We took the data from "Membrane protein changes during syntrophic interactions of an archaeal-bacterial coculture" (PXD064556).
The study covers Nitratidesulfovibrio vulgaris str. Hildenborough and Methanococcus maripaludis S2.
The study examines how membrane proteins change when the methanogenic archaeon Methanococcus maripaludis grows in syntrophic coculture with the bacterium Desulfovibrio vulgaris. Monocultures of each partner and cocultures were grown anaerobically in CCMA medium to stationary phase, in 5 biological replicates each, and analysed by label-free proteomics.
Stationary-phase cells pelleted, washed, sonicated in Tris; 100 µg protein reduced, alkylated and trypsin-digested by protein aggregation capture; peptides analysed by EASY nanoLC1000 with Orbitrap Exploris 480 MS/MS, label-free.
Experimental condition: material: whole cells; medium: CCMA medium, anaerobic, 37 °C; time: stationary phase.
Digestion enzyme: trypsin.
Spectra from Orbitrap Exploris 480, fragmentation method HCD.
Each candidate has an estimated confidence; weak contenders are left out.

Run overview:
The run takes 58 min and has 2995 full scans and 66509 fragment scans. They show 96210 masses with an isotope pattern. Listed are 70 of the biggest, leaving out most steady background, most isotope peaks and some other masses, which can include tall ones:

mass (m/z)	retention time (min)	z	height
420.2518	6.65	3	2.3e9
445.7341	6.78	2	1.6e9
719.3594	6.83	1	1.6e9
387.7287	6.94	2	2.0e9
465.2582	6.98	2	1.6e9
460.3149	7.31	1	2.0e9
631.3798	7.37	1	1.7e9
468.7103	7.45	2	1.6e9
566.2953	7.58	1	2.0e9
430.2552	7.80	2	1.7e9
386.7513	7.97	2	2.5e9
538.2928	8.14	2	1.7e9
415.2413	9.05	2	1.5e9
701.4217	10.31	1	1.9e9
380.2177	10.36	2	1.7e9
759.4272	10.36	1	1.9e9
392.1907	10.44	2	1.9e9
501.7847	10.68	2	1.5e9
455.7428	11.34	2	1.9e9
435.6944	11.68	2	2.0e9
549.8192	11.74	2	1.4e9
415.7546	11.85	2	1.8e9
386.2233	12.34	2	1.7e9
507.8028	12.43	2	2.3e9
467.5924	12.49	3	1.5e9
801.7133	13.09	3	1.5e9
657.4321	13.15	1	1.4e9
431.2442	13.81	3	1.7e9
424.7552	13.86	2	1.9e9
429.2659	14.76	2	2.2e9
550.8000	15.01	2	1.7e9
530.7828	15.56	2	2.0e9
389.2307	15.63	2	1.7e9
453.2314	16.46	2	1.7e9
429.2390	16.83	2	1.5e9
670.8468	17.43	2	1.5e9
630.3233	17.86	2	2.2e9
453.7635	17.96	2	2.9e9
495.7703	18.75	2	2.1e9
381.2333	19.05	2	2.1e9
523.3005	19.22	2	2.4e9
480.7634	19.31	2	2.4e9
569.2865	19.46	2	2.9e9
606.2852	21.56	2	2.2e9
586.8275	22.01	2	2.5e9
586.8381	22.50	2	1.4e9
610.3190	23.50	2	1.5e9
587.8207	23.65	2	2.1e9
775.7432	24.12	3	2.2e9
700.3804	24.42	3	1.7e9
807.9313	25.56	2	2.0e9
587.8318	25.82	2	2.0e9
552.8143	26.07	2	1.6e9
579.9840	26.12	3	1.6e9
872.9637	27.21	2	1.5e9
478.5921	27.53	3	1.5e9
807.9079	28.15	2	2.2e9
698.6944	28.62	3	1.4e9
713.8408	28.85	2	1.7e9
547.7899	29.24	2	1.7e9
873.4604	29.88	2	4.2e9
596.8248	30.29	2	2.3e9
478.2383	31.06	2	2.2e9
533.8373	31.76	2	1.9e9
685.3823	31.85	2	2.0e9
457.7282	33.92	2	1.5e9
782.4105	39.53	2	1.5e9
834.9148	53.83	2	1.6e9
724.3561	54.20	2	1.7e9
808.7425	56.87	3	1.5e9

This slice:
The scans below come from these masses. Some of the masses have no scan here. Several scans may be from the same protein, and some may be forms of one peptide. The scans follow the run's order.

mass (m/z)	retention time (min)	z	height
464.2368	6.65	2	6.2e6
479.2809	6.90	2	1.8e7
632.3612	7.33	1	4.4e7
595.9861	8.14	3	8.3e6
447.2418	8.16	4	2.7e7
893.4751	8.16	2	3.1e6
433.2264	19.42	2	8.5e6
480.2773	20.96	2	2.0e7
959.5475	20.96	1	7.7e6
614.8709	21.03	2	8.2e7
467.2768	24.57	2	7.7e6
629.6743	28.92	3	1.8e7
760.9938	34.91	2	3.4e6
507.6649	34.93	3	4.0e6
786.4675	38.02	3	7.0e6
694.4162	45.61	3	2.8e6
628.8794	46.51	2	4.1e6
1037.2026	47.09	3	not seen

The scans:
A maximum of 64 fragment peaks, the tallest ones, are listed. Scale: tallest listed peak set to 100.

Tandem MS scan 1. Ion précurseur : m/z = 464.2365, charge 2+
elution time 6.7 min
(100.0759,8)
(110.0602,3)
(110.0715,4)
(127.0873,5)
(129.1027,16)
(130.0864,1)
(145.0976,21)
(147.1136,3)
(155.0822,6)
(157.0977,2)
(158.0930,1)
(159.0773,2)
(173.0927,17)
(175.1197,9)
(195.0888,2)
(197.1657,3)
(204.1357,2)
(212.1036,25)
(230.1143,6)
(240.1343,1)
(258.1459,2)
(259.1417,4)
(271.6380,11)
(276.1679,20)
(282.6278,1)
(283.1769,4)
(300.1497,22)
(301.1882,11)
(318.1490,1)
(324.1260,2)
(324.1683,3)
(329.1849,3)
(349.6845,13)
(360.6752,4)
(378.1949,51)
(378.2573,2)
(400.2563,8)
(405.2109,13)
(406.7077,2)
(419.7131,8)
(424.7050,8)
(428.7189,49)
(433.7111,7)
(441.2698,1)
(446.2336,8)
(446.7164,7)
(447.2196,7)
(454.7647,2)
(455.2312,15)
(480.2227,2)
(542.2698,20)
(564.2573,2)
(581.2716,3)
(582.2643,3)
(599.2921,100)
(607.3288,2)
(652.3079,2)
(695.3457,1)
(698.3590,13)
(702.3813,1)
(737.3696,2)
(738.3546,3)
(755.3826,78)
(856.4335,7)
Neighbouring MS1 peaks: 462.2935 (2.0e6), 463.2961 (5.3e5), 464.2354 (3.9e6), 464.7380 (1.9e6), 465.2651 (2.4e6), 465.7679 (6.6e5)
Candidate peptides:
* ATGVGHETR - confident, 99%
Annotation:
(100.0759,8) unknown
(110.0602,3) unknown
(110.0715,4) immonium H
(127.0873,5) unknown
(129.1027,16) int(GV-CO)
(130.0864,1) unknown
(145.0976,21) a2
(147.1136,3) unknown
(155.0822,6) b2-H2O
(157.0977,2) int(GV)
(158.0930,1) y1-NH3
(159.0773,2) int(TG)
(173.0927,17) b2
(175.1197,9) y1
(195.0888,2) int(GH)
(197.1657,3) unknown
(204.1357,2) unknown
(212.1036,25) b3-H2O
(230.1143,6) b3
(240.1343,1) int(TGV-H2O)
(258.1459,2) int(TGV)
(259.1417,4) y2-NH3
(271.6380,11) y4++
(276.1679,20) y2
(282.6278,1) unknown
(283.1769,4) unknown
(300.1497,22) y5++
(301.1882,11) a4
(318.1490,1) unknown
(324.1260,2) unknown
(324.1683,3) unknown
(329.1849,3) b4
(349.6845,13) y6++
(360.6752,4) unknown
(378.1949,51) y7++
(378.2573,2) unknown
(400.2563,8) unknown
(405.2109,13) y3
(406.7077,2) unknown
(419.7131,8) y8-H2O++
(424.7050,8) unknown
(428.7189,49) y8++
(433.7111,7) unknown
(441.2698,1) unknown
(446.2336,8) unknown
(446.7164,7) unknown
(447.2196,7) unknown
(454.7647,2) unknown
(455.2312,15) precursor-H2O++
(480.2227,2) unknown
(542.2698,20) y4
(564.2573,2) unknown
(581.2716,3) unknown
(582.2643,3) y5-NH3
(599.2921,100) y5
(607.3288,2) unknown
(652.3079,2) b7
(695.3457,1) unknown
(698.3590,13) y6
(702.3813,1) unknown
(737.3696,2) y7-H2O
(738.3546,3) y7-NH3
(755.3826,78) y7
(856.4335,7) y8

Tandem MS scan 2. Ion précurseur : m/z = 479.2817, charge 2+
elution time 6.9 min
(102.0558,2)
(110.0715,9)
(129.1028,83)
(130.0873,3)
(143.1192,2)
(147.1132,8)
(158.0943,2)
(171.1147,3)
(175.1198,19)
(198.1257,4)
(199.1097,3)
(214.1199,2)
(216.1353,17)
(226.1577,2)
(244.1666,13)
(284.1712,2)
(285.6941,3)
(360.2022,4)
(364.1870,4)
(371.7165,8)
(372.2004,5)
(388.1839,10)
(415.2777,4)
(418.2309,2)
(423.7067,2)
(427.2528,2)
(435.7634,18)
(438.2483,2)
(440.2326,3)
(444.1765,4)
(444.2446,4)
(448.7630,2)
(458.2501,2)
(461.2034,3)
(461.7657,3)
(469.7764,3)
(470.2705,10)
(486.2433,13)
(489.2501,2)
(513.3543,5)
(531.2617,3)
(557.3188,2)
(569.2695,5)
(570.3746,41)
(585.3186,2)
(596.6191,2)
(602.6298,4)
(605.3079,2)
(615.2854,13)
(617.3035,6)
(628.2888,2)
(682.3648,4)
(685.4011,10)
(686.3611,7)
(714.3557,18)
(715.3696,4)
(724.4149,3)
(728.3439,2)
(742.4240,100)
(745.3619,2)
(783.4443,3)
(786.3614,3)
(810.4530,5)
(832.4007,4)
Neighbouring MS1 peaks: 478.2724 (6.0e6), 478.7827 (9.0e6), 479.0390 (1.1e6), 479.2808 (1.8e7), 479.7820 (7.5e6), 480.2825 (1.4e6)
Candidate peptides:
* SKGDGPLKR - confident, 99%
Annotation:
(102.0558,2) unknown
(110.0715,9) unknown
(129.1028,83) unknown
(130.0873,3) unknown
(143.1192,2) unknown
(147.1132,8) unknown
(158.0943,2) y1-NH3
(171.1147,3) unknown
(175.1198,19) y1
(198.1257,4) b2-H2O
(199.1097,3) b2-NH3
(214.1199,2) unknown
(216.1353,17) b2
(226.1577,2) unknown
(244.1666,13) unknown
(284.1712,2) unknown
(285.6941,3) y5++
(360.2022,4) unknown
(364.1870,4) unknown
(371.7165,8) y7++
(372.2004,5) unknown
(388.1839,10) b4
(415.2777,4) unknown
(418.2309,2) unknown
(423.7067,2) unknown
(427.2528,2) y8-NH3++
(435.7634,18) y8++
(438.2483,2) unknown
(440.2326,3) unknown
(444.1765,4) unknown
(444.2446,4) unknown
(448.7630,2) unknown
(458.2501,2) unknown
(461.2034,3) unknown
(461.7657,3) unknown
(469.7764,3) unknown
(470.2705,10) precursor-H2O++
(486.2433,13) unknown
(489.2501,2) unknown
(513.3543,5) y4
(531.2617,3) unknown
(557.3188,2) unknown
(569.2695,5) unknown
(570.3746,41) y5
(585.3186,2) unknown
(596.6191,2) unknown
(602.6298,4) unknown
(605.3079,2) unknown
(615.2854,13) unknown
(617.3035,6) unknown
(628.2888,2) unknown
(682.3648,4) unknown
(685.4011,10) y6
(686.3611,7) unknown
(714.3557,18) unknown
(715.3696,4) unknown
(724.4149,3) y7-H2O
(728.3439,2) unknown
(742.4240,100) y7
(745.3619,2) unknown
(783.4443,3) b8
(786.3614,3) unknown
(810.4530,5) unknown
(832.4007,4) unknown

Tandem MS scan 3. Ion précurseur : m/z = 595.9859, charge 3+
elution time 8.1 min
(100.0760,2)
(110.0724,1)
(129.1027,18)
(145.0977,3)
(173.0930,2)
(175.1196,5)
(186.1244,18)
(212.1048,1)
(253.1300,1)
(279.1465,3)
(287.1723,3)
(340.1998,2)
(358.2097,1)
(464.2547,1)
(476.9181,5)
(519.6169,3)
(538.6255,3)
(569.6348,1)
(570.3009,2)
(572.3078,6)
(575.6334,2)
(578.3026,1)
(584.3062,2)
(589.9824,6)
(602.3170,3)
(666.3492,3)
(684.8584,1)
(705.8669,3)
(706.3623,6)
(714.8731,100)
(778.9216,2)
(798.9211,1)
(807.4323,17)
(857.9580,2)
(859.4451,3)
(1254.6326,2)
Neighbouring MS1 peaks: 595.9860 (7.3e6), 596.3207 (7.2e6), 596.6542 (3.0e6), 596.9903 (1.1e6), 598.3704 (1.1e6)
Candidate peptides:
* ATGKPQSTRPLSSYHR - confident, 99%
Annotation:
(100.0760,2) unknown
(110.0724,1) immonium H
(129.1027,18) unknown
(145.0977,3) a2
(173.0930,2) b2
(175.1196,5) y1
(186.1244,18) int(GK)
(212.1048,1) b3-H2O
(253.1300,1) unknown
(279.1465,3) unknown
(287.1723,3) int(TGK)
(340.1998,2) b4-H2O
(358.2097,1) b4
(464.2547,1) b9++
(476.9181,5) unknown
(519.6169,3) y13+++
(538.6255,3) y14+++
(569.6348,1) unknown
(570.3009,2) int(PQSTR)
(572.3078,6) y15+++
(575.6334,2) unknown
(578.3026,1) unknown
(584.3062,2) unknown
(589.9824,6) precursor-H2O+++
(602.3170,3) y10++
(666.3492,3) y11++
(684.8584,1) unknown
(705.8669,3) y12-H2O++
(706.3623,6) y12-NH3++
(714.8731,100) y12++
(778.9216,2) y13++
(798.9211,1) y14-NH3++
(807.4323,17) y14++
(857.9580,2) y15++
(859.4451,3) y7
(1254.6326,2) unknown

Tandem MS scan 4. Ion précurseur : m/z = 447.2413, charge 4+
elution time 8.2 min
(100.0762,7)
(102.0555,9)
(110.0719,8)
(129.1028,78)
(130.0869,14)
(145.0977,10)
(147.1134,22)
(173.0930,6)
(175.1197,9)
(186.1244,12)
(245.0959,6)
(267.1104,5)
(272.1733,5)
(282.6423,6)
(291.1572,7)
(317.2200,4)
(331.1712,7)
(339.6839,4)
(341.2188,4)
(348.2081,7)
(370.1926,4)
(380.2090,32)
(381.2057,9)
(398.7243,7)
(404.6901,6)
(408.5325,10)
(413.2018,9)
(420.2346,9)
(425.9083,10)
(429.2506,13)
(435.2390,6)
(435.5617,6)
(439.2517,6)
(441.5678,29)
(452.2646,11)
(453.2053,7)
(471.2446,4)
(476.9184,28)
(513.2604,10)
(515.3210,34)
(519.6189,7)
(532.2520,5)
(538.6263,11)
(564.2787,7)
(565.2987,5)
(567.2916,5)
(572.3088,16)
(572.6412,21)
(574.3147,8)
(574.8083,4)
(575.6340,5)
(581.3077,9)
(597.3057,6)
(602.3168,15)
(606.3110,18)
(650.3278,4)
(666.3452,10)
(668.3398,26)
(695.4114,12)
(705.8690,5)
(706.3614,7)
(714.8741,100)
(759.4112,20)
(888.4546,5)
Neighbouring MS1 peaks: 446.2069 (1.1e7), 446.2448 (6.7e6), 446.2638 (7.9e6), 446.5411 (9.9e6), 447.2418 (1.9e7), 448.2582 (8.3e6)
Same neutral mass as scan 3, at another charge and at about the same time. The peaks in common include that scan's b2, y1, y10++, y11++, y12++, y13+++, y14+++ and y15+++.
Candidate peptides:
* ATGKPQSTRPLSSYHR - fairly confident, 90%
Annotation:
(100.0762,7) unknown
(102.0555,9) unknown
(110.0719,8) immonium H
(129.1028,78) unknown
(130.0869,14) unknown
(145.0977,10) a2
(147.1134,22) unknown
(173.0930,6) b2
(175.1197,9) y1
(186.1244,12) unknown
(245.0959,6) unknown
(267.1104,5) unknown
(272.1733,5) unknown
(282.6423,6) unknown
(291.1572,7) unknown
(317.2200,4) unknown
(331.1712,7) unknown
(339.6839,4) unknown
(341.2188,4) unknown
(348.2081,7) unknown
(370.1926,4) unknown
(380.2090,32) unknown
(381.2057,9) unknown
(398.7243,7) unknown
(404.6901,6) unknown
(408.5325,10) unknown
(413.2018,9) unknown
(420.2346,9) unknown
(425.9083,10) unknown
(429.2506,13) unknown
(435.2390,6) unknown
(435.5617,6) unknown
(439.2517,6) unknown
(441.5678,29) unknown
(452.2646,11) unknown
(453.2053,7) unknown
(471.2446,4) unknown
(476.9184,28) y12+++
(513.2604,10) unknown
(515.3210,34) unknown
(519.6189,7) y13+++
(532.2520,5) unknown
(538.6263,11) y14+++
(564.2787,7) unknown
(565.2987,5) unknown
(567.2916,5) unknown
(572.3088,16) y15+++
(572.6412,21) y15+++ iso1
(574.3147,8) unknown
(574.8083,4) unknown
(575.6340,5) unknown
(581.3077,9) unknown
(597.3057,6) unknown
(602.3168,15) y10++
(606.3110,18) unknown
(650.3278,4) unknown
(666.3452,10) y11++
(668.3398,26) unknown
(695.4114,12) unknown
(705.8690,5) y12-H2O++
(706.3614,7) y12-NH3++
(714.8741,100) y12++
(759.4112,20) unknown
(888.4546,5) unknown
Apparently also in the isolation window: KSVHEPM[Oxidation]PTGIK/3 at m/z 447.24, with 147.11 -> y1; 317.22 -> y3; 452.26 -> b4; 515.32 -> y5; 581.31 -> b5; 759.41 -> y7; 888.45 -> y8

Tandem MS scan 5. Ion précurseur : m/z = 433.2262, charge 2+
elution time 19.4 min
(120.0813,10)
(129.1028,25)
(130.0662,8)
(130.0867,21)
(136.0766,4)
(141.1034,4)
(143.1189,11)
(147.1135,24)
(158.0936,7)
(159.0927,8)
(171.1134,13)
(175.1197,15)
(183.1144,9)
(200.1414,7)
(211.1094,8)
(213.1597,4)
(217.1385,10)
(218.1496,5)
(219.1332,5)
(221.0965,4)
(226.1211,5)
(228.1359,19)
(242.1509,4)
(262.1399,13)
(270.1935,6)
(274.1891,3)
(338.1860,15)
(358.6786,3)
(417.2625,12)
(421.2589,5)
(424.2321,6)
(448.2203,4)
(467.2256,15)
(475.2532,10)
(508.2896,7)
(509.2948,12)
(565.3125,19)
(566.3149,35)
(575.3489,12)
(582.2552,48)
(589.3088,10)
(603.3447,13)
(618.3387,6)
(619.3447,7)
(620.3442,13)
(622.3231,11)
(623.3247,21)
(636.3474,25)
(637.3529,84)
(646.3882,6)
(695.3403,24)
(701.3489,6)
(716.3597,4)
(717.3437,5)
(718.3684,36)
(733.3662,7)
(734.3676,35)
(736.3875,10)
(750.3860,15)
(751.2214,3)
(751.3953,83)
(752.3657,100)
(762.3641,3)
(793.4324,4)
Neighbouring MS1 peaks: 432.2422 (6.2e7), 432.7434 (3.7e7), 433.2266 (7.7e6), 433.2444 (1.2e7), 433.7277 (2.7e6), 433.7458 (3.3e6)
Candidate peptides:
* LGIDEYR - confident, 99%
Annotation:
(120.0813,10) unknown
(129.1028,25) unknown
(130.0662,8) unknown
(130.0867,21) unknown
(136.0766,4) immonium Y
(141.1034,4) unknown
(143.1189,11) a2
(147.1135,24) unknown
(158.0936,7) y1-NH3
(159.0927,8) unknown
(171.1134,13) b2
(175.1197,15) y1
(183.1144,9) unknown
(200.1414,7) unknown
(211.1094,8) unknown
(213.1597,4) unknown
(217.1385,10) unknown
(218.1496,5) unknown
(219.1332,5) unknown
(221.0965,4) unknown
(226.1211,5) unknown
(228.1359,19) unknown
(242.1509,4) unknown
(262.1399,13) unknown
(270.1935,6) unknown
(274.1891,3) unknown
(338.1860,15) y2
(358.6786,3) unknown
(417.2625,12) unknown
(421.2589,5) unknown
(424.2321,6) unknown
(448.2203,4) unknown
(467.2256,15) y3
(475.2532,10) unknown
(508.2896,7) unknown
(509.2948,12) unknown
(565.3125,19) unknown
(566.3149,35) unknown
(575.3489,12) unknown
(582.2552,48) y4
(589.3088,10) unknown
(603.3447,13) unknown
(618.3387,6) unknown
(619.3447,7) unknown
(620.3442,13) unknown
(622.3231,11) unknown
(623.3247,21) unknown
(636.3474,25) unknown
(637.3529,84) unknown
(646.3882,6) unknown
(695.3403,24) y5
(701.3489,6) unknown
(716.3597,4) unknown
(717.3437,5) unknown
(718.3684,36) unknown
(733.3662,7) unknown
(734.3676,35) unknown
(736.3875,10) unknown
(750.3860,15) unknown
(751.2214,3) unknown
(751.3953,83) unknown
(752.3657,100) y6
(762.3641,3) unknown
(793.4324,4) unknown
Apparently also in the isolation window: INAGSFVR/2 at m/z 432.24, with 228.14 -> b2; 274.19 -> y2; 421.26 -> y3; 508.29 -> y4; 565.31 -> y5; 636.35 -> y6

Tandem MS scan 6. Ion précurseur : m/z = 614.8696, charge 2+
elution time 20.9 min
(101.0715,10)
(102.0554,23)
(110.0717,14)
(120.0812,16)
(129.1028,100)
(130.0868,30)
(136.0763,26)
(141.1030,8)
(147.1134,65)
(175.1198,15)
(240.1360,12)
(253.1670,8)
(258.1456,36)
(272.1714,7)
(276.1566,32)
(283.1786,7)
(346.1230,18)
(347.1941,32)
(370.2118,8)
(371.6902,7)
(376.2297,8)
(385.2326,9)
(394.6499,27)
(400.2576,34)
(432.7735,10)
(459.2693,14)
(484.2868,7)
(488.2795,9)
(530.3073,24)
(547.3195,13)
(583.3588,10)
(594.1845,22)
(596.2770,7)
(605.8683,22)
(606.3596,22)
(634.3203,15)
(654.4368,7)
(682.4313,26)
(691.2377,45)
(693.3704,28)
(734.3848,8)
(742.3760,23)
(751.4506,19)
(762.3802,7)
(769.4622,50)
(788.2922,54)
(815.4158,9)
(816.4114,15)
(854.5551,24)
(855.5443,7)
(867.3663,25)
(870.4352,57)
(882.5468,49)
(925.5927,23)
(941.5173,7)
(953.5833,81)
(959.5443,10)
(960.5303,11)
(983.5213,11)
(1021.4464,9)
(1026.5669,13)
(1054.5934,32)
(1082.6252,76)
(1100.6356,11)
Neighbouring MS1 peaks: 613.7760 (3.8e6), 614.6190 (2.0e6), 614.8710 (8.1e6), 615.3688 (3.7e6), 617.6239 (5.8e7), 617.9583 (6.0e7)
Candidate peptides:
* LRELAVSLAEK - confident, 99%
Annotation:
(101.0715,10) unknown
(102.0554,23) immonium E
(110.0717,14) unknown
(120.0812,16) unknown
(129.1028,100) y1-H2O
(130.0868,30) y1-NH3
(136.0763,26) unknown
(141.1030,8) unknown
(147.1134,65) y1
(175.1198,15) unknown
(240.1360,12) unknown
(253.1670,8) b2-NH3
(258.1456,36) y2-H2O
(272.1714,7) unknown
(276.1566,32) y2
(283.1786,7) b5-H2O++
(346.1230,18) unknown
(347.1941,32) y3
(370.2118,8) unknown
(371.6902,7) unknown
(376.2297,8) b7-H2O++
(385.2326,9) b7++
(394.6499,27) unknown
(400.2576,34) unknown
(432.7735,10) b8-H2O++
(459.2693,14) unknown
(484.2868,7) unknown
(488.2795,9) unknown
(530.3073,24) unknown
(547.3195,13) unknown
(583.3588,10) b5
(594.1845,22) unknown
(596.2770,7) unknown
(605.8683,22) precursor-H2O++
(606.3596,22) precursor-NH3++
(634.3203,15) unknown
(654.4368,7) a6
(682.4313,26) b6
(691.2377,45) unknown
(693.3704,28) unknown
(734.3848,8) unknown
(742.3760,23) unknown
(751.4506,19) b7-H2O
(762.3802,7) unknown
(769.4622,50) b7
(788.2922,54) unknown
(815.4158,9) unknown
(816.4114,15) unknown
(854.5551,24) a8
(855.5443,7) unknown
(867.3663,25) unknown
(870.4352,57) unknown
(882.5468,49) b8
(925.5927,23) a9
(941.5173,7) unknown
(953.5833,81) b9
(959.5443,10) y9
(960.5303,11) unknown
(983.5213,11) unknown
(1021.4464,9) unknown
(1026.5669,13) unknown
(1054.5934,32) unknown
(1082.6252,76) b10
(1100.6356,11) unknown

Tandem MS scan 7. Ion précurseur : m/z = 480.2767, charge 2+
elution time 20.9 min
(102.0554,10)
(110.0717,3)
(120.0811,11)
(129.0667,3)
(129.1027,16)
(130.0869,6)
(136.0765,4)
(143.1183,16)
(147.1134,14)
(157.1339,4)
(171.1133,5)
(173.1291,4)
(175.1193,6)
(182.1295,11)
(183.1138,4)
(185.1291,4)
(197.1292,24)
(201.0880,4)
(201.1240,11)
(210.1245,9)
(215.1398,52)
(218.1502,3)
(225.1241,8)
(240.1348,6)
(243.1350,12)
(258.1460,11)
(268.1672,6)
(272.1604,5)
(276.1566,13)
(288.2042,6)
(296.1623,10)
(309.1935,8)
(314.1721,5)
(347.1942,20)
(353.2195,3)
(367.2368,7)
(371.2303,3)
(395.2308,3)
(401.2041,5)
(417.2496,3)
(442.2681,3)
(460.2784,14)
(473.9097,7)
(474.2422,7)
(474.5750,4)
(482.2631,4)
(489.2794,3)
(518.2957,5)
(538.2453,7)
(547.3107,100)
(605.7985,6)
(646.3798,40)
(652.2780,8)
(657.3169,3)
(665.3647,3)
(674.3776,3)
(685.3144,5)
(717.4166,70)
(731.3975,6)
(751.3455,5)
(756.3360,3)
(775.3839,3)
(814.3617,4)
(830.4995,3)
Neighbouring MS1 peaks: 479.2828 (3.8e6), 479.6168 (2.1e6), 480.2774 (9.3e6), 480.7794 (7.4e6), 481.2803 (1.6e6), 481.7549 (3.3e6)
Compared with scan 6, the neutral mass is about 269.19 Da lighter. Shared peaks include scan 6's y1, y2 and y3. Moved by the same mass: that scan's b5 to 314.17 (b3 here).
Candidate peptides:
* ELAVSLAEK - confident, 99%
Annotation:
(102.0554,10) a1
(110.0717,3) unknown
(120.0811,11) unknown
(129.0667,3) unknown
(129.1027,16) y1-H2O
(130.0869,6) y1-NH3
(136.0765,4) unknown
(143.1183,16) int(AV-CO)
(147.1134,14) y1
(157.1339,4) int(LA-CO)
(171.1133,5) int(AV)
(173.1291,4) int(SL-CO)
(175.1193,6) unknown
(182.1295,11) unknown
(183.1138,4) int(SL-H2O)
(185.1291,4) int(LA)
(197.1292,24) unknown
(201.0880,4) int(AE)
(201.1240,11) int(SL)
(210.1245,9) unknown
(215.1398,52) a2
(218.1502,3) unknown
(225.1241,8) b2-H2O
(240.1348,6) unknown
(243.1350,12) b2
(258.1460,11) y2-H2O
(268.1672,6) unknown
(272.1604,5) int(SLA)
(276.1566,13) y2
(288.2042,6) unknown
(296.1623,10) b3-H2O
(309.1935,8) unknown
(314.1721,5) b3
(347.1942,20) y3
(353.2195,3) unknown
(367.2368,7) unknown
(371.2303,3) int(LAVS)
(395.2308,3) b4-H2O
(401.2041,5) int(SLAE)
(417.2496,3) unknown
(442.2681,3) y4-H2O
(460.2784,14) y4
(473.9097,7) unknown
(474.2422,7) unknown
(474.5750,4) unknown
(482.2631,4) b5-H2O
(489.2794,3) unknown
(518.2957,5) unknown
(538.2453,7) unknown
(547.3107,100) y5
(605.7985,6) unknown
(646.3798,40) y6
(652.2780,8) unknown
(657.3169,3) unknown
(665.3647,3) unknown
(674.3776,3) unknown
(685.3144,5) unknown
(717.4166,70) y7
(731.3975,6) unknown
(751.3455,5) unknown
(756.3360,3) unknown
(775.3839,3) unknown
(814.3617,4) unknown
(830.4995,3) y8

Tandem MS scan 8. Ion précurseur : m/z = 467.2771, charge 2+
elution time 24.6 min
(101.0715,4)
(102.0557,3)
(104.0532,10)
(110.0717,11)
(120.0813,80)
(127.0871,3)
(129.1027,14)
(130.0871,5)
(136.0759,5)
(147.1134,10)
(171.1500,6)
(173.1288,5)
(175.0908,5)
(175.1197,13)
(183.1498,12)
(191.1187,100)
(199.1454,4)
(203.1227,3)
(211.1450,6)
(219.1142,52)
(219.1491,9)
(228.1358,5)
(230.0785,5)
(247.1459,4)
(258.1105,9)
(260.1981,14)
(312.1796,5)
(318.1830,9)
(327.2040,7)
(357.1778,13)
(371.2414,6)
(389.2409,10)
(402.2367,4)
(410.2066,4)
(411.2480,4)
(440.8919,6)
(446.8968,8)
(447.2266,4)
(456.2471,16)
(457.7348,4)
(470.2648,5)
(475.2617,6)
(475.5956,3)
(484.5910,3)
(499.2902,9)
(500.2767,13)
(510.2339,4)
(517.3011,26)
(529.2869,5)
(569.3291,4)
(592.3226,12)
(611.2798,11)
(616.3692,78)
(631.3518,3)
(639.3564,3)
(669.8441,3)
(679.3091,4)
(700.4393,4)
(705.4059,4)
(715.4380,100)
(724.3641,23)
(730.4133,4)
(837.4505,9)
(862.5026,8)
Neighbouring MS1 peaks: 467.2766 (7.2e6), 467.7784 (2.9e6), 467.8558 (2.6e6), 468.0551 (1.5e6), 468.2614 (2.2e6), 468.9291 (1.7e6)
Candidate peptides:
* AFVVQELK - confident, 99%
Annotation:
(101.0715,4) immonium Q
(102.0557,3) immonium E
(104.0532,10) unknown
(110.0717,11) unknown
(120.0813,80) immonium F
(127.0871,3) unknown
(129.1027,14) y1-H2O
(130.0871,5) y1-NH3
(136.0759,5) unknown
(147.1134,10) y1
(171.1500,6) int(VV-CO)
(173.1288,5) unknown
(175.0908,5) unknown
(175.1197,13) unknown
(183.1498,12) unknown
(191.1187,100) a2
(199.1454,4) int(VV)
(203.1227,3) unknown
(211.1450,6) unknown
(219.1142,52) b2
(219.1491,9) int(FV-CO)
(228.1358,5) int(VQ)
(230.0785,5) unknown
(247.1459,4) int(FV)
(258.1105,9) int(QE)
(260.1981,14) y2
(312.1796,5) unknown
(318.1830,9) b3
(327.2040,7) int(VVQ)
(357.1778,13) int(VQE)
(371.2414,6) unknown
(389.2409,10) y3
(402.2367,4) unknown
(410.2066,4) unknown
(411.2480,4) unknown
(440.8919,6) unknown
(446.8968,8) unknown
(447.2266,4) unknown
(456.2471,16) int(VVQE)
(457.7348,4) unknown
(470.2648,5) int(VQEL)
(475.2617,6) unknown
(475.5956,3) unknown
(484.5910,3) unknown
(499.2902,9) y4-H2O
(500.2767,13) y4-NH3
(510.2339,4) unknown
(517.3011,26) y4
(529.2869,5) unknown
(569.3291,4) unknown
(592.3226,12) unknown
(611.2798,11) unknown
(616.3692,78) y5
(631.3518,3) unknown
(639.3564,3) unknown
(669.8441,3) unknown
(679.3091,4) unknown
(700.4393,4) unknown
(705.4059,4) unknown
(715.4380,100) y6
(724.3641,23) unknown
(730.4133,4) unknown
(837.4505,9) unknown
(862.5026,8) y7

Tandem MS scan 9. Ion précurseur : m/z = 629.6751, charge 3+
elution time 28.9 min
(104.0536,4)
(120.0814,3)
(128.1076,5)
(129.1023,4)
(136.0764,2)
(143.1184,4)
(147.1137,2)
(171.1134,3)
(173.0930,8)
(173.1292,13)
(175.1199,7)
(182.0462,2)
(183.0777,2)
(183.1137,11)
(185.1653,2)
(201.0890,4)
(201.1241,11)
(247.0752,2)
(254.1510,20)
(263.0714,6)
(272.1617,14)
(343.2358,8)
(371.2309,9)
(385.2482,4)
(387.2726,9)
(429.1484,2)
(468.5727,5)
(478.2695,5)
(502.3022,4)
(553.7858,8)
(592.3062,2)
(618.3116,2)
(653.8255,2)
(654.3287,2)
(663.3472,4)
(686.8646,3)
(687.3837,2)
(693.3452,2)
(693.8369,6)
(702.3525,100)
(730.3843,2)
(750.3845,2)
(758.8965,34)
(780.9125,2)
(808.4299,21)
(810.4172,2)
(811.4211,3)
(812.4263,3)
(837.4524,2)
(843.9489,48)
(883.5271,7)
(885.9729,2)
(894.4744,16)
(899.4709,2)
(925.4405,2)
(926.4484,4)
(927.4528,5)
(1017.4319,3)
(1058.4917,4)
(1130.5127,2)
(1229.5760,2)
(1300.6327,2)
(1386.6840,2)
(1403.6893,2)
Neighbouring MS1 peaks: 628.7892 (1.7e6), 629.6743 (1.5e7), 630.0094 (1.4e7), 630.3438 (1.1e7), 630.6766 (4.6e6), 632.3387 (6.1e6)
Candidate peptides:
* VTAVIPAEGFERDDVLR - confident, 99%
Annotation:
(104.0536,4) unknown
(120.0814,3) immonium F
(128.1076,5) unknown
(129.1023,4) unknown
(136.0764,2) unknown
(143.1184,4) int(AV-CO)
(147.1137,2) unknown
(171.1134,3) int(AV)
(173.0930,8) int(TA)
(173.1292,13) a2
(175.1199,7) y1
(182.0462,2) unknown
(183.0777,2) int(AE-H2O)
(183.1137,11) b2-H2O
(185.1653,2) unknown
(201.0890,4) int(AE)
(201.1241,11) b2
(247.0752,2) unknown
(254.1510,20) b3-H2O
(263.0714,6) unknown
(272.1617,14) b3
(343.2358,8) a4
(371.2309,9) b4
(385.2482,4) int(TAVI)
(387.2726,9) y3
(429.1484,2) unknown
(468.5727,5) unknown
(478.2695,5) unknown
(502.3022,4) y4
(553.7858,8) y9++
(592.3062,2) unknown
(618.3116,2) y10++
(653.8255,2) y11++
(654.3287,2) y11++ iso1
(663.3472,4) unknown
(686.8646,3) unknown
(687.3837,2) unknown
(693.3452,2) y12-H2O++
(693.8369,6) y12-NH3++
(702.3525,100) y12++
(730.3843,2) unknown
(750.3845,2) y13-NH3++
(758.8965,34) y13++
(780.9125,2) unknown
(808.4299,21) y14++
(810.4172,2) unknown
(811.4211,3) unknown
(812.4263,3) unknown
(837.4524,2) unknown
(843.9489,48) y15++
(883.5271,7) unknown
(885.9729,2) unknown
(894.4744,16) y16++
(899.4709,2) unknown
(925.4405,2) unknown
(926.4484,4) unknown
(927.4528,5) unknown
(1017.4319,3) unknown
(1058.4917,4) unknown
(1130.5127,2) unknown
(1229.5760,2) unknown
(1300.6327,2) unknown
(1386.6840,2) y12-NH3
(1403.6893,2) y12

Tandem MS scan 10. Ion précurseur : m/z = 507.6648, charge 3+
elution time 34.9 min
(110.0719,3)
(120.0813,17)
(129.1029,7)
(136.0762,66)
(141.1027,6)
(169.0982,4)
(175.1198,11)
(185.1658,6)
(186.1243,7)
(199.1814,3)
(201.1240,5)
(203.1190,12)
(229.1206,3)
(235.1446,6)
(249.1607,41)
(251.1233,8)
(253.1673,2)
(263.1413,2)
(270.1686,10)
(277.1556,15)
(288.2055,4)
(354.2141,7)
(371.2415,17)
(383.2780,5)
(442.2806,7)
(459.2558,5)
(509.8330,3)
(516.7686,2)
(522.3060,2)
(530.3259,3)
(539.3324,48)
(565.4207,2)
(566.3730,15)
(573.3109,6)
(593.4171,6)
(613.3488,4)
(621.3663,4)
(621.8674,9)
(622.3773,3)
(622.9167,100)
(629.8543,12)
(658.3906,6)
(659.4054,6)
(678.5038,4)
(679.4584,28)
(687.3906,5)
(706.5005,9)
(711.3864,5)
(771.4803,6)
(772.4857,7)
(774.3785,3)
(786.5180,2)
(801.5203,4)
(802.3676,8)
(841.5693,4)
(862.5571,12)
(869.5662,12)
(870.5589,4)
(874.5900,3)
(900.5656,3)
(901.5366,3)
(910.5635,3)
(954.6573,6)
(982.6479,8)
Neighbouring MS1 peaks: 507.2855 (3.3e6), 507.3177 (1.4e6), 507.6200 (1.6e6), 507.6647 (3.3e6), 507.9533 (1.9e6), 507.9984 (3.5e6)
Candidate peptides:
* YLLLRPLLPAPVR - confident, 99%
Annotation:
(110.0719,3) unknown
(120.0813,17) unknown
(129.1029,7) unknown
(136.0762,66) immonium Y
(141.1027,6) int(PA-CO)
(169.0982,4) int(PA)
(175.1198,11) y1
(185.1658,6) unknown
(186.1243,7) y3++
(199.1814,3) unknown
(201.1240,5) unknown
(203.1190,12) unknown
(229.1206,3) unknown
(235.1446,6) unknown
(249.1607,41) a2
(251.1233,8) unknown
(253.1673,2) unknown
(263.1413,2) unknown
(270.1686,10) y5++
(277.1556,15) b2
(288.2055,4) unknown
(354.2141,7) y3-NH3
(371.2415,17) y3
(383.2780,5) int(LLR)
(442.2806,7) y4
(459.2558,5) unknown
(509.8330,3) y9++
(516.7686,2) unknown
(522.3060,2) y5-NH3
(530.3259,3) unknown
(539.3324,48) y5
(565.4207,2) unknown
(566.3730,15) y10++
(573.3109,6) unknown
(593.4171,6) unknown
(613.3488,4) unknown
(621.3663,4) unknown
(621.8674,9) unknown
(622.3773,3) unknown
(622.9167,100) y11++
(629.8543,12) unknown
(658.3906,6) unknown
(659.4054,6) unknown
(678.5038,4) unknown
(679.4584,28) y12++
(687.3906,5) unknown
(706.5005,9) unknown
(711.3864,5) unknown
(771.4803,6) unknown
(772.4857,7) unknown
(774.3785,3) unknown
(786.5180,2) unknown
(801.5203,4) unknown
(802.3676,8) unknown
(841.5693,4) a7
(862.5571,12) y8
(869.5662,12) b7
(870.5589,4) unknown
(874.5900,3) unknown
(900.5656,3) unknown
(901.5366,3) unknown
(910.5635,3) unknown
(954.6573,6) a8
(982.6479,8) b8

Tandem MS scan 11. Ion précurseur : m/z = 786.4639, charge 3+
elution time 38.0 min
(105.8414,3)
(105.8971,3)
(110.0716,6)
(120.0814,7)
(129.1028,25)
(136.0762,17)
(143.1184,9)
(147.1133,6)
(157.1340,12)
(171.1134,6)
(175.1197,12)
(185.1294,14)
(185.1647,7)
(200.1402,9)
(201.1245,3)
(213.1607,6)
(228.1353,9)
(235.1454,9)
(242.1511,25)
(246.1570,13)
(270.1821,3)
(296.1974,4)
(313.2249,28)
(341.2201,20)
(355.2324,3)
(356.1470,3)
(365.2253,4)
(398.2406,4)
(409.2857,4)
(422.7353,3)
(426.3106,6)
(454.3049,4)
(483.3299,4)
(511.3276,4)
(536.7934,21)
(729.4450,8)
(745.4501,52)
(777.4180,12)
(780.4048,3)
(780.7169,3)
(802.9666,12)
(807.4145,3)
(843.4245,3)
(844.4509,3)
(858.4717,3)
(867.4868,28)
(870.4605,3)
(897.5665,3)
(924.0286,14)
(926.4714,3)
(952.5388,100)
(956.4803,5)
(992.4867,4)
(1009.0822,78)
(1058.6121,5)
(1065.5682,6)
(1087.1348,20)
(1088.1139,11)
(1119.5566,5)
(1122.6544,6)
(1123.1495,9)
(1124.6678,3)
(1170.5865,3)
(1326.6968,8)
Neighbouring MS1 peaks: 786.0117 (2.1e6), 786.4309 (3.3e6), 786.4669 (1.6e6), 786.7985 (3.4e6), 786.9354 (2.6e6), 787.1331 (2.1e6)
Candidate peptides:
* LAGVLGIEDPLRPEAPAVVTALR - confident, 99%
Annotation:
(105.8414,3) unknown
(105.8971,3) unknown
(110.0716,6) unknown
(120.0814,7) unknown
(129.1028,25) unknown
(136.0762,17) unknown
(143.1184,9) int(LG-CO)
(147.1133,6) unknown
(157.1340,12) a2
(171.1134,6) int(LG)
(175.1197,12) y1
(185.1294,14) b2
(185.1647,7) int(VL-CO)
(200.1402,9) unknown
(201.1245,3) int(VT)
(213.1607,6) int(VL)
(228.1353,9) int(AGV)
(235.1454,9) unknown
(242.1511,25) b3
(246.1570,13) unknown
(270.1821,3) int(GVL)
(296.1974,4) unknown
(313.2249,28) a4
(341.2201,20) b4
(355.2324,3) unknown
(356.1470,3) unknown
(365.2253,4) unknown
(398.2406,4) unknown
(409.2857,4) unknown
(422.7353,3) unknown
(426.3106,6) a5
(454.3049,4) b5
(483.3299,4) a6
(511.3276,4) b6
(536.7934,21) unknown
(729.4450,8) unknown
(745.4501,52) y14++
(777.4180,12) unknown
(780.4048,3) unknown
(780.7169,3) unknown
(802.9666,12) y15++
(807.4145,3) unknown
(843.4245,3) unknown
(844.4509,3) unknown
(858.4717,3) unknown
(867.4868,28) y16++
(870.4605,3) unknown
(897.5665,3) unknown
(924.0286,14) y17++
(926.4714,3) unknown
(952.5388,100) y18++
(956.4803,5) unknown
(992.4867,4) unknown
(1009.0822,78) y19++
(1058.6121,5) y20++
(1065.5682,6) unknown
(1087.1348,20) y21++
(1088.1139,11) unknown
(1119.5566,5) unknown
(1122.6544,6) y22++
(1123.1495,9) y22++ iso1
(1124.6678,3) unknown
(1170.5865,3) unknown
(1326.6968,8) unknown

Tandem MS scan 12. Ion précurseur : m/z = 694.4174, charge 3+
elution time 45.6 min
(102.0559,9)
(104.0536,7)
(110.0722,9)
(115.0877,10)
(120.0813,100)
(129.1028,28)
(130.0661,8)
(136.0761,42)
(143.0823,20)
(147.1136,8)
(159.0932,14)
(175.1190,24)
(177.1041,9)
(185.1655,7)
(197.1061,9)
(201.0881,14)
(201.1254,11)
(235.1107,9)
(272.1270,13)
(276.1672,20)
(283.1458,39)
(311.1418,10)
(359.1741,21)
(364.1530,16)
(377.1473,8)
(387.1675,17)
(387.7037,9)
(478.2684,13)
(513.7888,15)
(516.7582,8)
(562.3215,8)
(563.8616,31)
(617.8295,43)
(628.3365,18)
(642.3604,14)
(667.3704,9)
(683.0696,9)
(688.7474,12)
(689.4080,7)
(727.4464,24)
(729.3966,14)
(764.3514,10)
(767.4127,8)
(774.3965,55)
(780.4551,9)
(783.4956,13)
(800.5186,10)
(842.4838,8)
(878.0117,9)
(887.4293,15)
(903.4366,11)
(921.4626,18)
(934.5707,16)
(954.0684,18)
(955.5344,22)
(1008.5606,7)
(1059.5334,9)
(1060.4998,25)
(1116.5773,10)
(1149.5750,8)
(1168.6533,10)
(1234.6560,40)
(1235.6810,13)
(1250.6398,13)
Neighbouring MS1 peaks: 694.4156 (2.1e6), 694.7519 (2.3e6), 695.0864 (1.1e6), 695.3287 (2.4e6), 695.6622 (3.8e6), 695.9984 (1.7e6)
Candidate peptides:
* GRLSVDVLDAAAIGVSLLRR - fairly confident, 90%
Annotation:
(102.0559,9) unknown
(104.0536,7) unknown
(110.0722,9) unknown
(115.0877,10) unknown
(120.0813,100) unknown
(129.1028,28) unknown
(130.0661,8) unknown
(136.0761,42) unknown
(143.0823,20) unknown
(147.1136,8) unknown
(159.0932,14) unknown
(175.1190,24) y1
(177.1041,9) unknown
(185.1655,7) unknown
(197.1061,9) b2-NH3
(201.0881,14) unknown
(201.1254,11) unknown
(235.1107,9) unknown
(272.1270,13) unknown
(276.1672,20) unknown
(283.1458,39) unknown
(311.1418,10) unknown
(359.1741,21) unknown
(364.1530,16) unknown
(377.1473,8) unknown
(387.1675,17) unknown
(387.7037,9) unknown
(478.2684,13) b9++
(513.7888,15) b10++
(516.7582,8) unknown
(562.3215,8) unknown
(563.8616,31) y11++
(617.8295,43) unknown
(628.3365,18) b6
(642.3604,14) unknown
(667.3704,9) unknown
(683.0696,9) unknown
(688.7474,12) precursor-NH3+++
(689.4080,7) unknown
(727.4464,24) y14++
(729.3966,14) unknown
(764.3514,10) unknown
(767.4127,8) unknown
(774.3965,55) unknown
(780.4551,9) unknown
(783.4956,13) y7-NH3
(800.5186,10) y7
(842.4838,8) unknown
(878.0117,9) y17++
(887.4293,15) unknown
(903.4366,11) unknown
(921.4626,18) unknown
(934.5707,16) y18++
(954.0684,18) b19++
(955.5344,22) b9
(1008.5606,7) b10-H2O
(1059.5334,9) unknown
(1060.4998,25) unknown
(1116.5773,10) unknown
(1149.5750,8) unknown
(1168.6533,10) b12
(1234.6560,40) unknown
(1235.6810,13) unknown
(1250.6398,13) unknown
Apparently also in the isolation window: FYFNDFTDLFPDMKQR/3 at m/z 695.33, with 311.14 -> b2; 562.32 -> y4; 774.40 -> y6; 1149.58 -> y9; 1250.64 -> y10

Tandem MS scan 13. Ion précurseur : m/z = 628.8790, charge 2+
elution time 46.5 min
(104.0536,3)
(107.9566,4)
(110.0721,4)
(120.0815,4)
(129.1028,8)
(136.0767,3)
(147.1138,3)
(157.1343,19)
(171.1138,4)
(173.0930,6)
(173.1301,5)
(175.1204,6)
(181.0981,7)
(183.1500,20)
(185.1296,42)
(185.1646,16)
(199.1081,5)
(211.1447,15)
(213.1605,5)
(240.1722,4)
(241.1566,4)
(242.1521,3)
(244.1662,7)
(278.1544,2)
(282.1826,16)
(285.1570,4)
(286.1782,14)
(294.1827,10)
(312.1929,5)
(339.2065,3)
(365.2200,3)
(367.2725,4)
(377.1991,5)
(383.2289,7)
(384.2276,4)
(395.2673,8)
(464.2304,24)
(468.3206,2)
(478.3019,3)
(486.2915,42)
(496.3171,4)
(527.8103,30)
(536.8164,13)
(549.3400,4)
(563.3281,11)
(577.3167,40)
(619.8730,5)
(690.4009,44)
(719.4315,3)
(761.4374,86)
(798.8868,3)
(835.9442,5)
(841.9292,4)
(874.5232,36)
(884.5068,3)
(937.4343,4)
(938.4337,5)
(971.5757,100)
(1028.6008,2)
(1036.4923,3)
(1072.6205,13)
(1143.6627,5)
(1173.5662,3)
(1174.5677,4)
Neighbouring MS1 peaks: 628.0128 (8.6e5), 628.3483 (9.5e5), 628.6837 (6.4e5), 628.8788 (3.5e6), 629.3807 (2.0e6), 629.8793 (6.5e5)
Candidate peptides:
* LATPLAILSAMR - confident, 99%
Annotation:
(104.0536,3) immonium M
(107.9566,4) unknown
(110.0721,4) unknown
(120.0815,4) unknown
(129.1028,8) unknown
(136.0767,3) unknown
(147.1138,3) unknown
(157.1343,19) a2
(171.1138,4) int(TP-CO)
(173.0930,6) int(AT)
(173.1301,5) unknown
(175.1204,6) y1
(181.0981,7) int(TP-H2O)
(183.1500,20) int(PL-CO)
(185.1296,42) b2
(185.1646,16) unknown
(199.1081,5) int(TP)
(211.1447,15) int(PL)
(213.1605,5) unknown
(240.1722,4) unknown
(241.1566,4) unknown
(242.1521,3) unknown
(244.1662,7) unknown
(278.1544,2) unknown
(282.1826,16) int(PLA)
(285.1570,4) unknown
(286.1782,14) b3
(294.1827,10) int(TPL-H2O)
(312.1929,5) int(TPL)
(339.2065,3) unknown
(365.2200,3) b4-H2O
(367.2725,4) unknown
(377.1991,5) y3
(383.2289,7) b4
(384.2276,4) unknown
(395.2673,8) int(PLAI)
(464.2304,24) y4
(468.3206,2) a5
(478.3019,3) b5-H2O
(486.2915,42) y9++
(496.3171,4) b5
(527.8103,30) y10-H2O++
(536.8164,13) y10++
(549.3400,4) b6-H2O
(563.3281,11) y11-H2O++
(577.3167,40) y5
(619.8730,5) precursor-H2O++
(690.4009,44) y6
(719.4315,3) unknown
(761.4374,86) y7
(798.8868,3) unknown
(835.9442,5) unknown
(841.9292,4) unknown
(874.5232,36) y8
(884.5068,3) unknown
(937.4343,4) unknown
(938.4337,5) unknown
(971.5757,100) y9
(1028.6008,2) unknown
(1036.4923,3) unknown
(1072.6205,13) y10
(1143.6627,5) y11
(1173.5662,3) unknown
(1174.5677,4) unknown

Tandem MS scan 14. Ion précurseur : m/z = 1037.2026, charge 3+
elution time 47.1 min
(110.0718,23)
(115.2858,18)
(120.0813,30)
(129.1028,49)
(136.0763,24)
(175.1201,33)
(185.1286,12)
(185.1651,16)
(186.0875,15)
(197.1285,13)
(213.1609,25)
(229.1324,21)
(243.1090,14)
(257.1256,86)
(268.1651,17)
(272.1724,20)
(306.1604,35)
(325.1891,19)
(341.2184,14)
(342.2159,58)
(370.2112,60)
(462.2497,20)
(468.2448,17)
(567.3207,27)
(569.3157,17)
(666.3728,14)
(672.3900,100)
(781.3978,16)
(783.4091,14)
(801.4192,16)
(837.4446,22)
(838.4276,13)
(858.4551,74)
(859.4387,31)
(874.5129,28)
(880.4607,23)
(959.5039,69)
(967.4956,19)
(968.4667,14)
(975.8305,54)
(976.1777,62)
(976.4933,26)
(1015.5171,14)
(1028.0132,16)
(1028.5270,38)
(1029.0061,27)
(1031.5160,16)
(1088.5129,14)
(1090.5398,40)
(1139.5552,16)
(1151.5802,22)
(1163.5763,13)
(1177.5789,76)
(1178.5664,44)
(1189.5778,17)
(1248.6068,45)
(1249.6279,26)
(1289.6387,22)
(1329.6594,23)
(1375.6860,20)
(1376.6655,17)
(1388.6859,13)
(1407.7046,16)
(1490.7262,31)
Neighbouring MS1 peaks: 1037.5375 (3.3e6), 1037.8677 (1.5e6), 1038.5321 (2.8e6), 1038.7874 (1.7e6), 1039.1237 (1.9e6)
Candidate peptides:
* AGGAIPVDGVVVDGEALVNQASMTGEPLGVMR - confident, 99%
Annotation:
(110.0718,23) unknown
(115.2858,18) unknown
(120.0813,30) unknown
(129.1028,49) unknown
(136.0763,24) unknown
(175.1201,33) y1
(185.1286,12) int(AI)
(185.1651,16) int(LV-CO)
(186.0875,15) b3
(197.1285,13) int(PV)
(213.1609,25) int(LV)
(229.1324,21) a4
(243.1090,14) int(NQ)
(257.1256,86) b4
(268.1651,17) int(PLG)
(272.1724,20) unknown
(306.1604,35) y2
(325.1891,19) unknown
(341.2184,14) unknown
(342.2159,58) a5
(370.2112,60) b5
(462.2497,20) y4
(468.2448,17) int(PVDGV)
(567.3207,27) unknown
(569.3157,17) unknown
(666.3728,14) unknown
(672.3900,100) y6
(781.3978,16) unknown
(783.4091,14) y7-H2O
(801.4192,16) y7
(837.4446,22) b10
(838.4276,13) unknown
(858.4551,74) y8
(859.4387,31) unknown
(874.5129,28) unknown
(880.4607,23) unknown
(959.5039,69) y9
(967.4956,19) unknown
(968.4667,14) unknown
(975.8305,54) unknown
(976.1777,62) unknown
(976.4933,26) unknown
(1015.5171,14) unknown
(1028.0132,16) unknown
(1028.5270,38) unknown
(1029.0061,27) y20-H2O++
(1031.5160,16) precursor-NH3+++
(1088.5129,14) unknown
(1090.5398,40) y10
(1139.5552,16) unknown
(1151.5802,22) unknown
(1163.5763,13) unknown
(1177.5789,76) y11
(1178.5664,44) unknown
(1189.5778,17) unknown
(1248.6068,45) y12
(1249.6279,26) unknown
(1289.6387,22) unknown
(1329.6594,23) unknown
(1375.6860,20) unknown
(1376.6655,17) y13
(1388.6859,13) unknown
(1407.7046,16) b16
(1490.7262,31) y14

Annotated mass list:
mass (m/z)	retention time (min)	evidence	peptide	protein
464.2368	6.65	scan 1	ATGVGHETR	P-type Zn(2+) transporter (Q725U3)
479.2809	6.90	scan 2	SKGDGPLKR	khpB
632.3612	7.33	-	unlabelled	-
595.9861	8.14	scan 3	ATGKPQSTRPLSSYHR	khpB
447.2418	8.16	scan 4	ATGKPQSTRPLSSYHR	khpB
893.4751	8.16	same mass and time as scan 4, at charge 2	ATGKPQSTRPLSSYHR	khpB
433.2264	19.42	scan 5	LGIDEYR	P-type Zn(2+) transporter (Q725U3)
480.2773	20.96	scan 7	ELAVSLAEK	khpB
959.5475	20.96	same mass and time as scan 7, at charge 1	ELAVSLAEK	khpB
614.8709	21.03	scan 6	LRELAVSLAEK	khpB
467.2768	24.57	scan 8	AFVVQELK	P-type Zn(2+) transporter (Q725U3)
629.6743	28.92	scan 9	VTAVIPAEGFERDDVLR	P-type Zn(2+) transporter (Q725U3)
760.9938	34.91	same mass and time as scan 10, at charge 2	YLLLRPLLPAPVR	P-type Zn(2+) transporter (Q725U3)
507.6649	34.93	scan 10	YLLLRPLLPAPVR	P-type Zn(2+) transporter (Q725U3)
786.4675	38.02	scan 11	LAGVLGIEDPLRPEAPAVVTALR	P-type Zn(2+) transporter (Q725U3)
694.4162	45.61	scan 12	GRLSVDVLDAAAIGVSLLRR	P-type Zn(2+) transporter (Q725U3)
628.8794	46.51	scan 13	LATPLAILSAMR	P-type Zn(2+) transporter (Q725U3)
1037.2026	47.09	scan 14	AGGAIPVDGVVVDGEALVNQASMTGEPLGVMR	P-type Zn(2+) transporter (Q725U3)

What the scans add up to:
- Scans 1, 5, 8, 9, 10, 11, 12, 13 and 14: 9 peptides of P-type Zn(2+) transporter (DVU_3332, Q725U3, Nitratidesulfovibrio vulgaris). These scans cover residues 9-21, 43-62, 129-160, 181-189, 253-264, 303-319, 413-435, 460-466 and 475-482 of its 606 residues.
- Scans 2, 3, 4, 6 and 7: 4 peptides of RNA-binding protein KhpB (khpB, Q72D52, Nitratidesulfovibrio vulgaris). These scans cover residues 365-375, 378-393 and 410-418 of its 430 residues.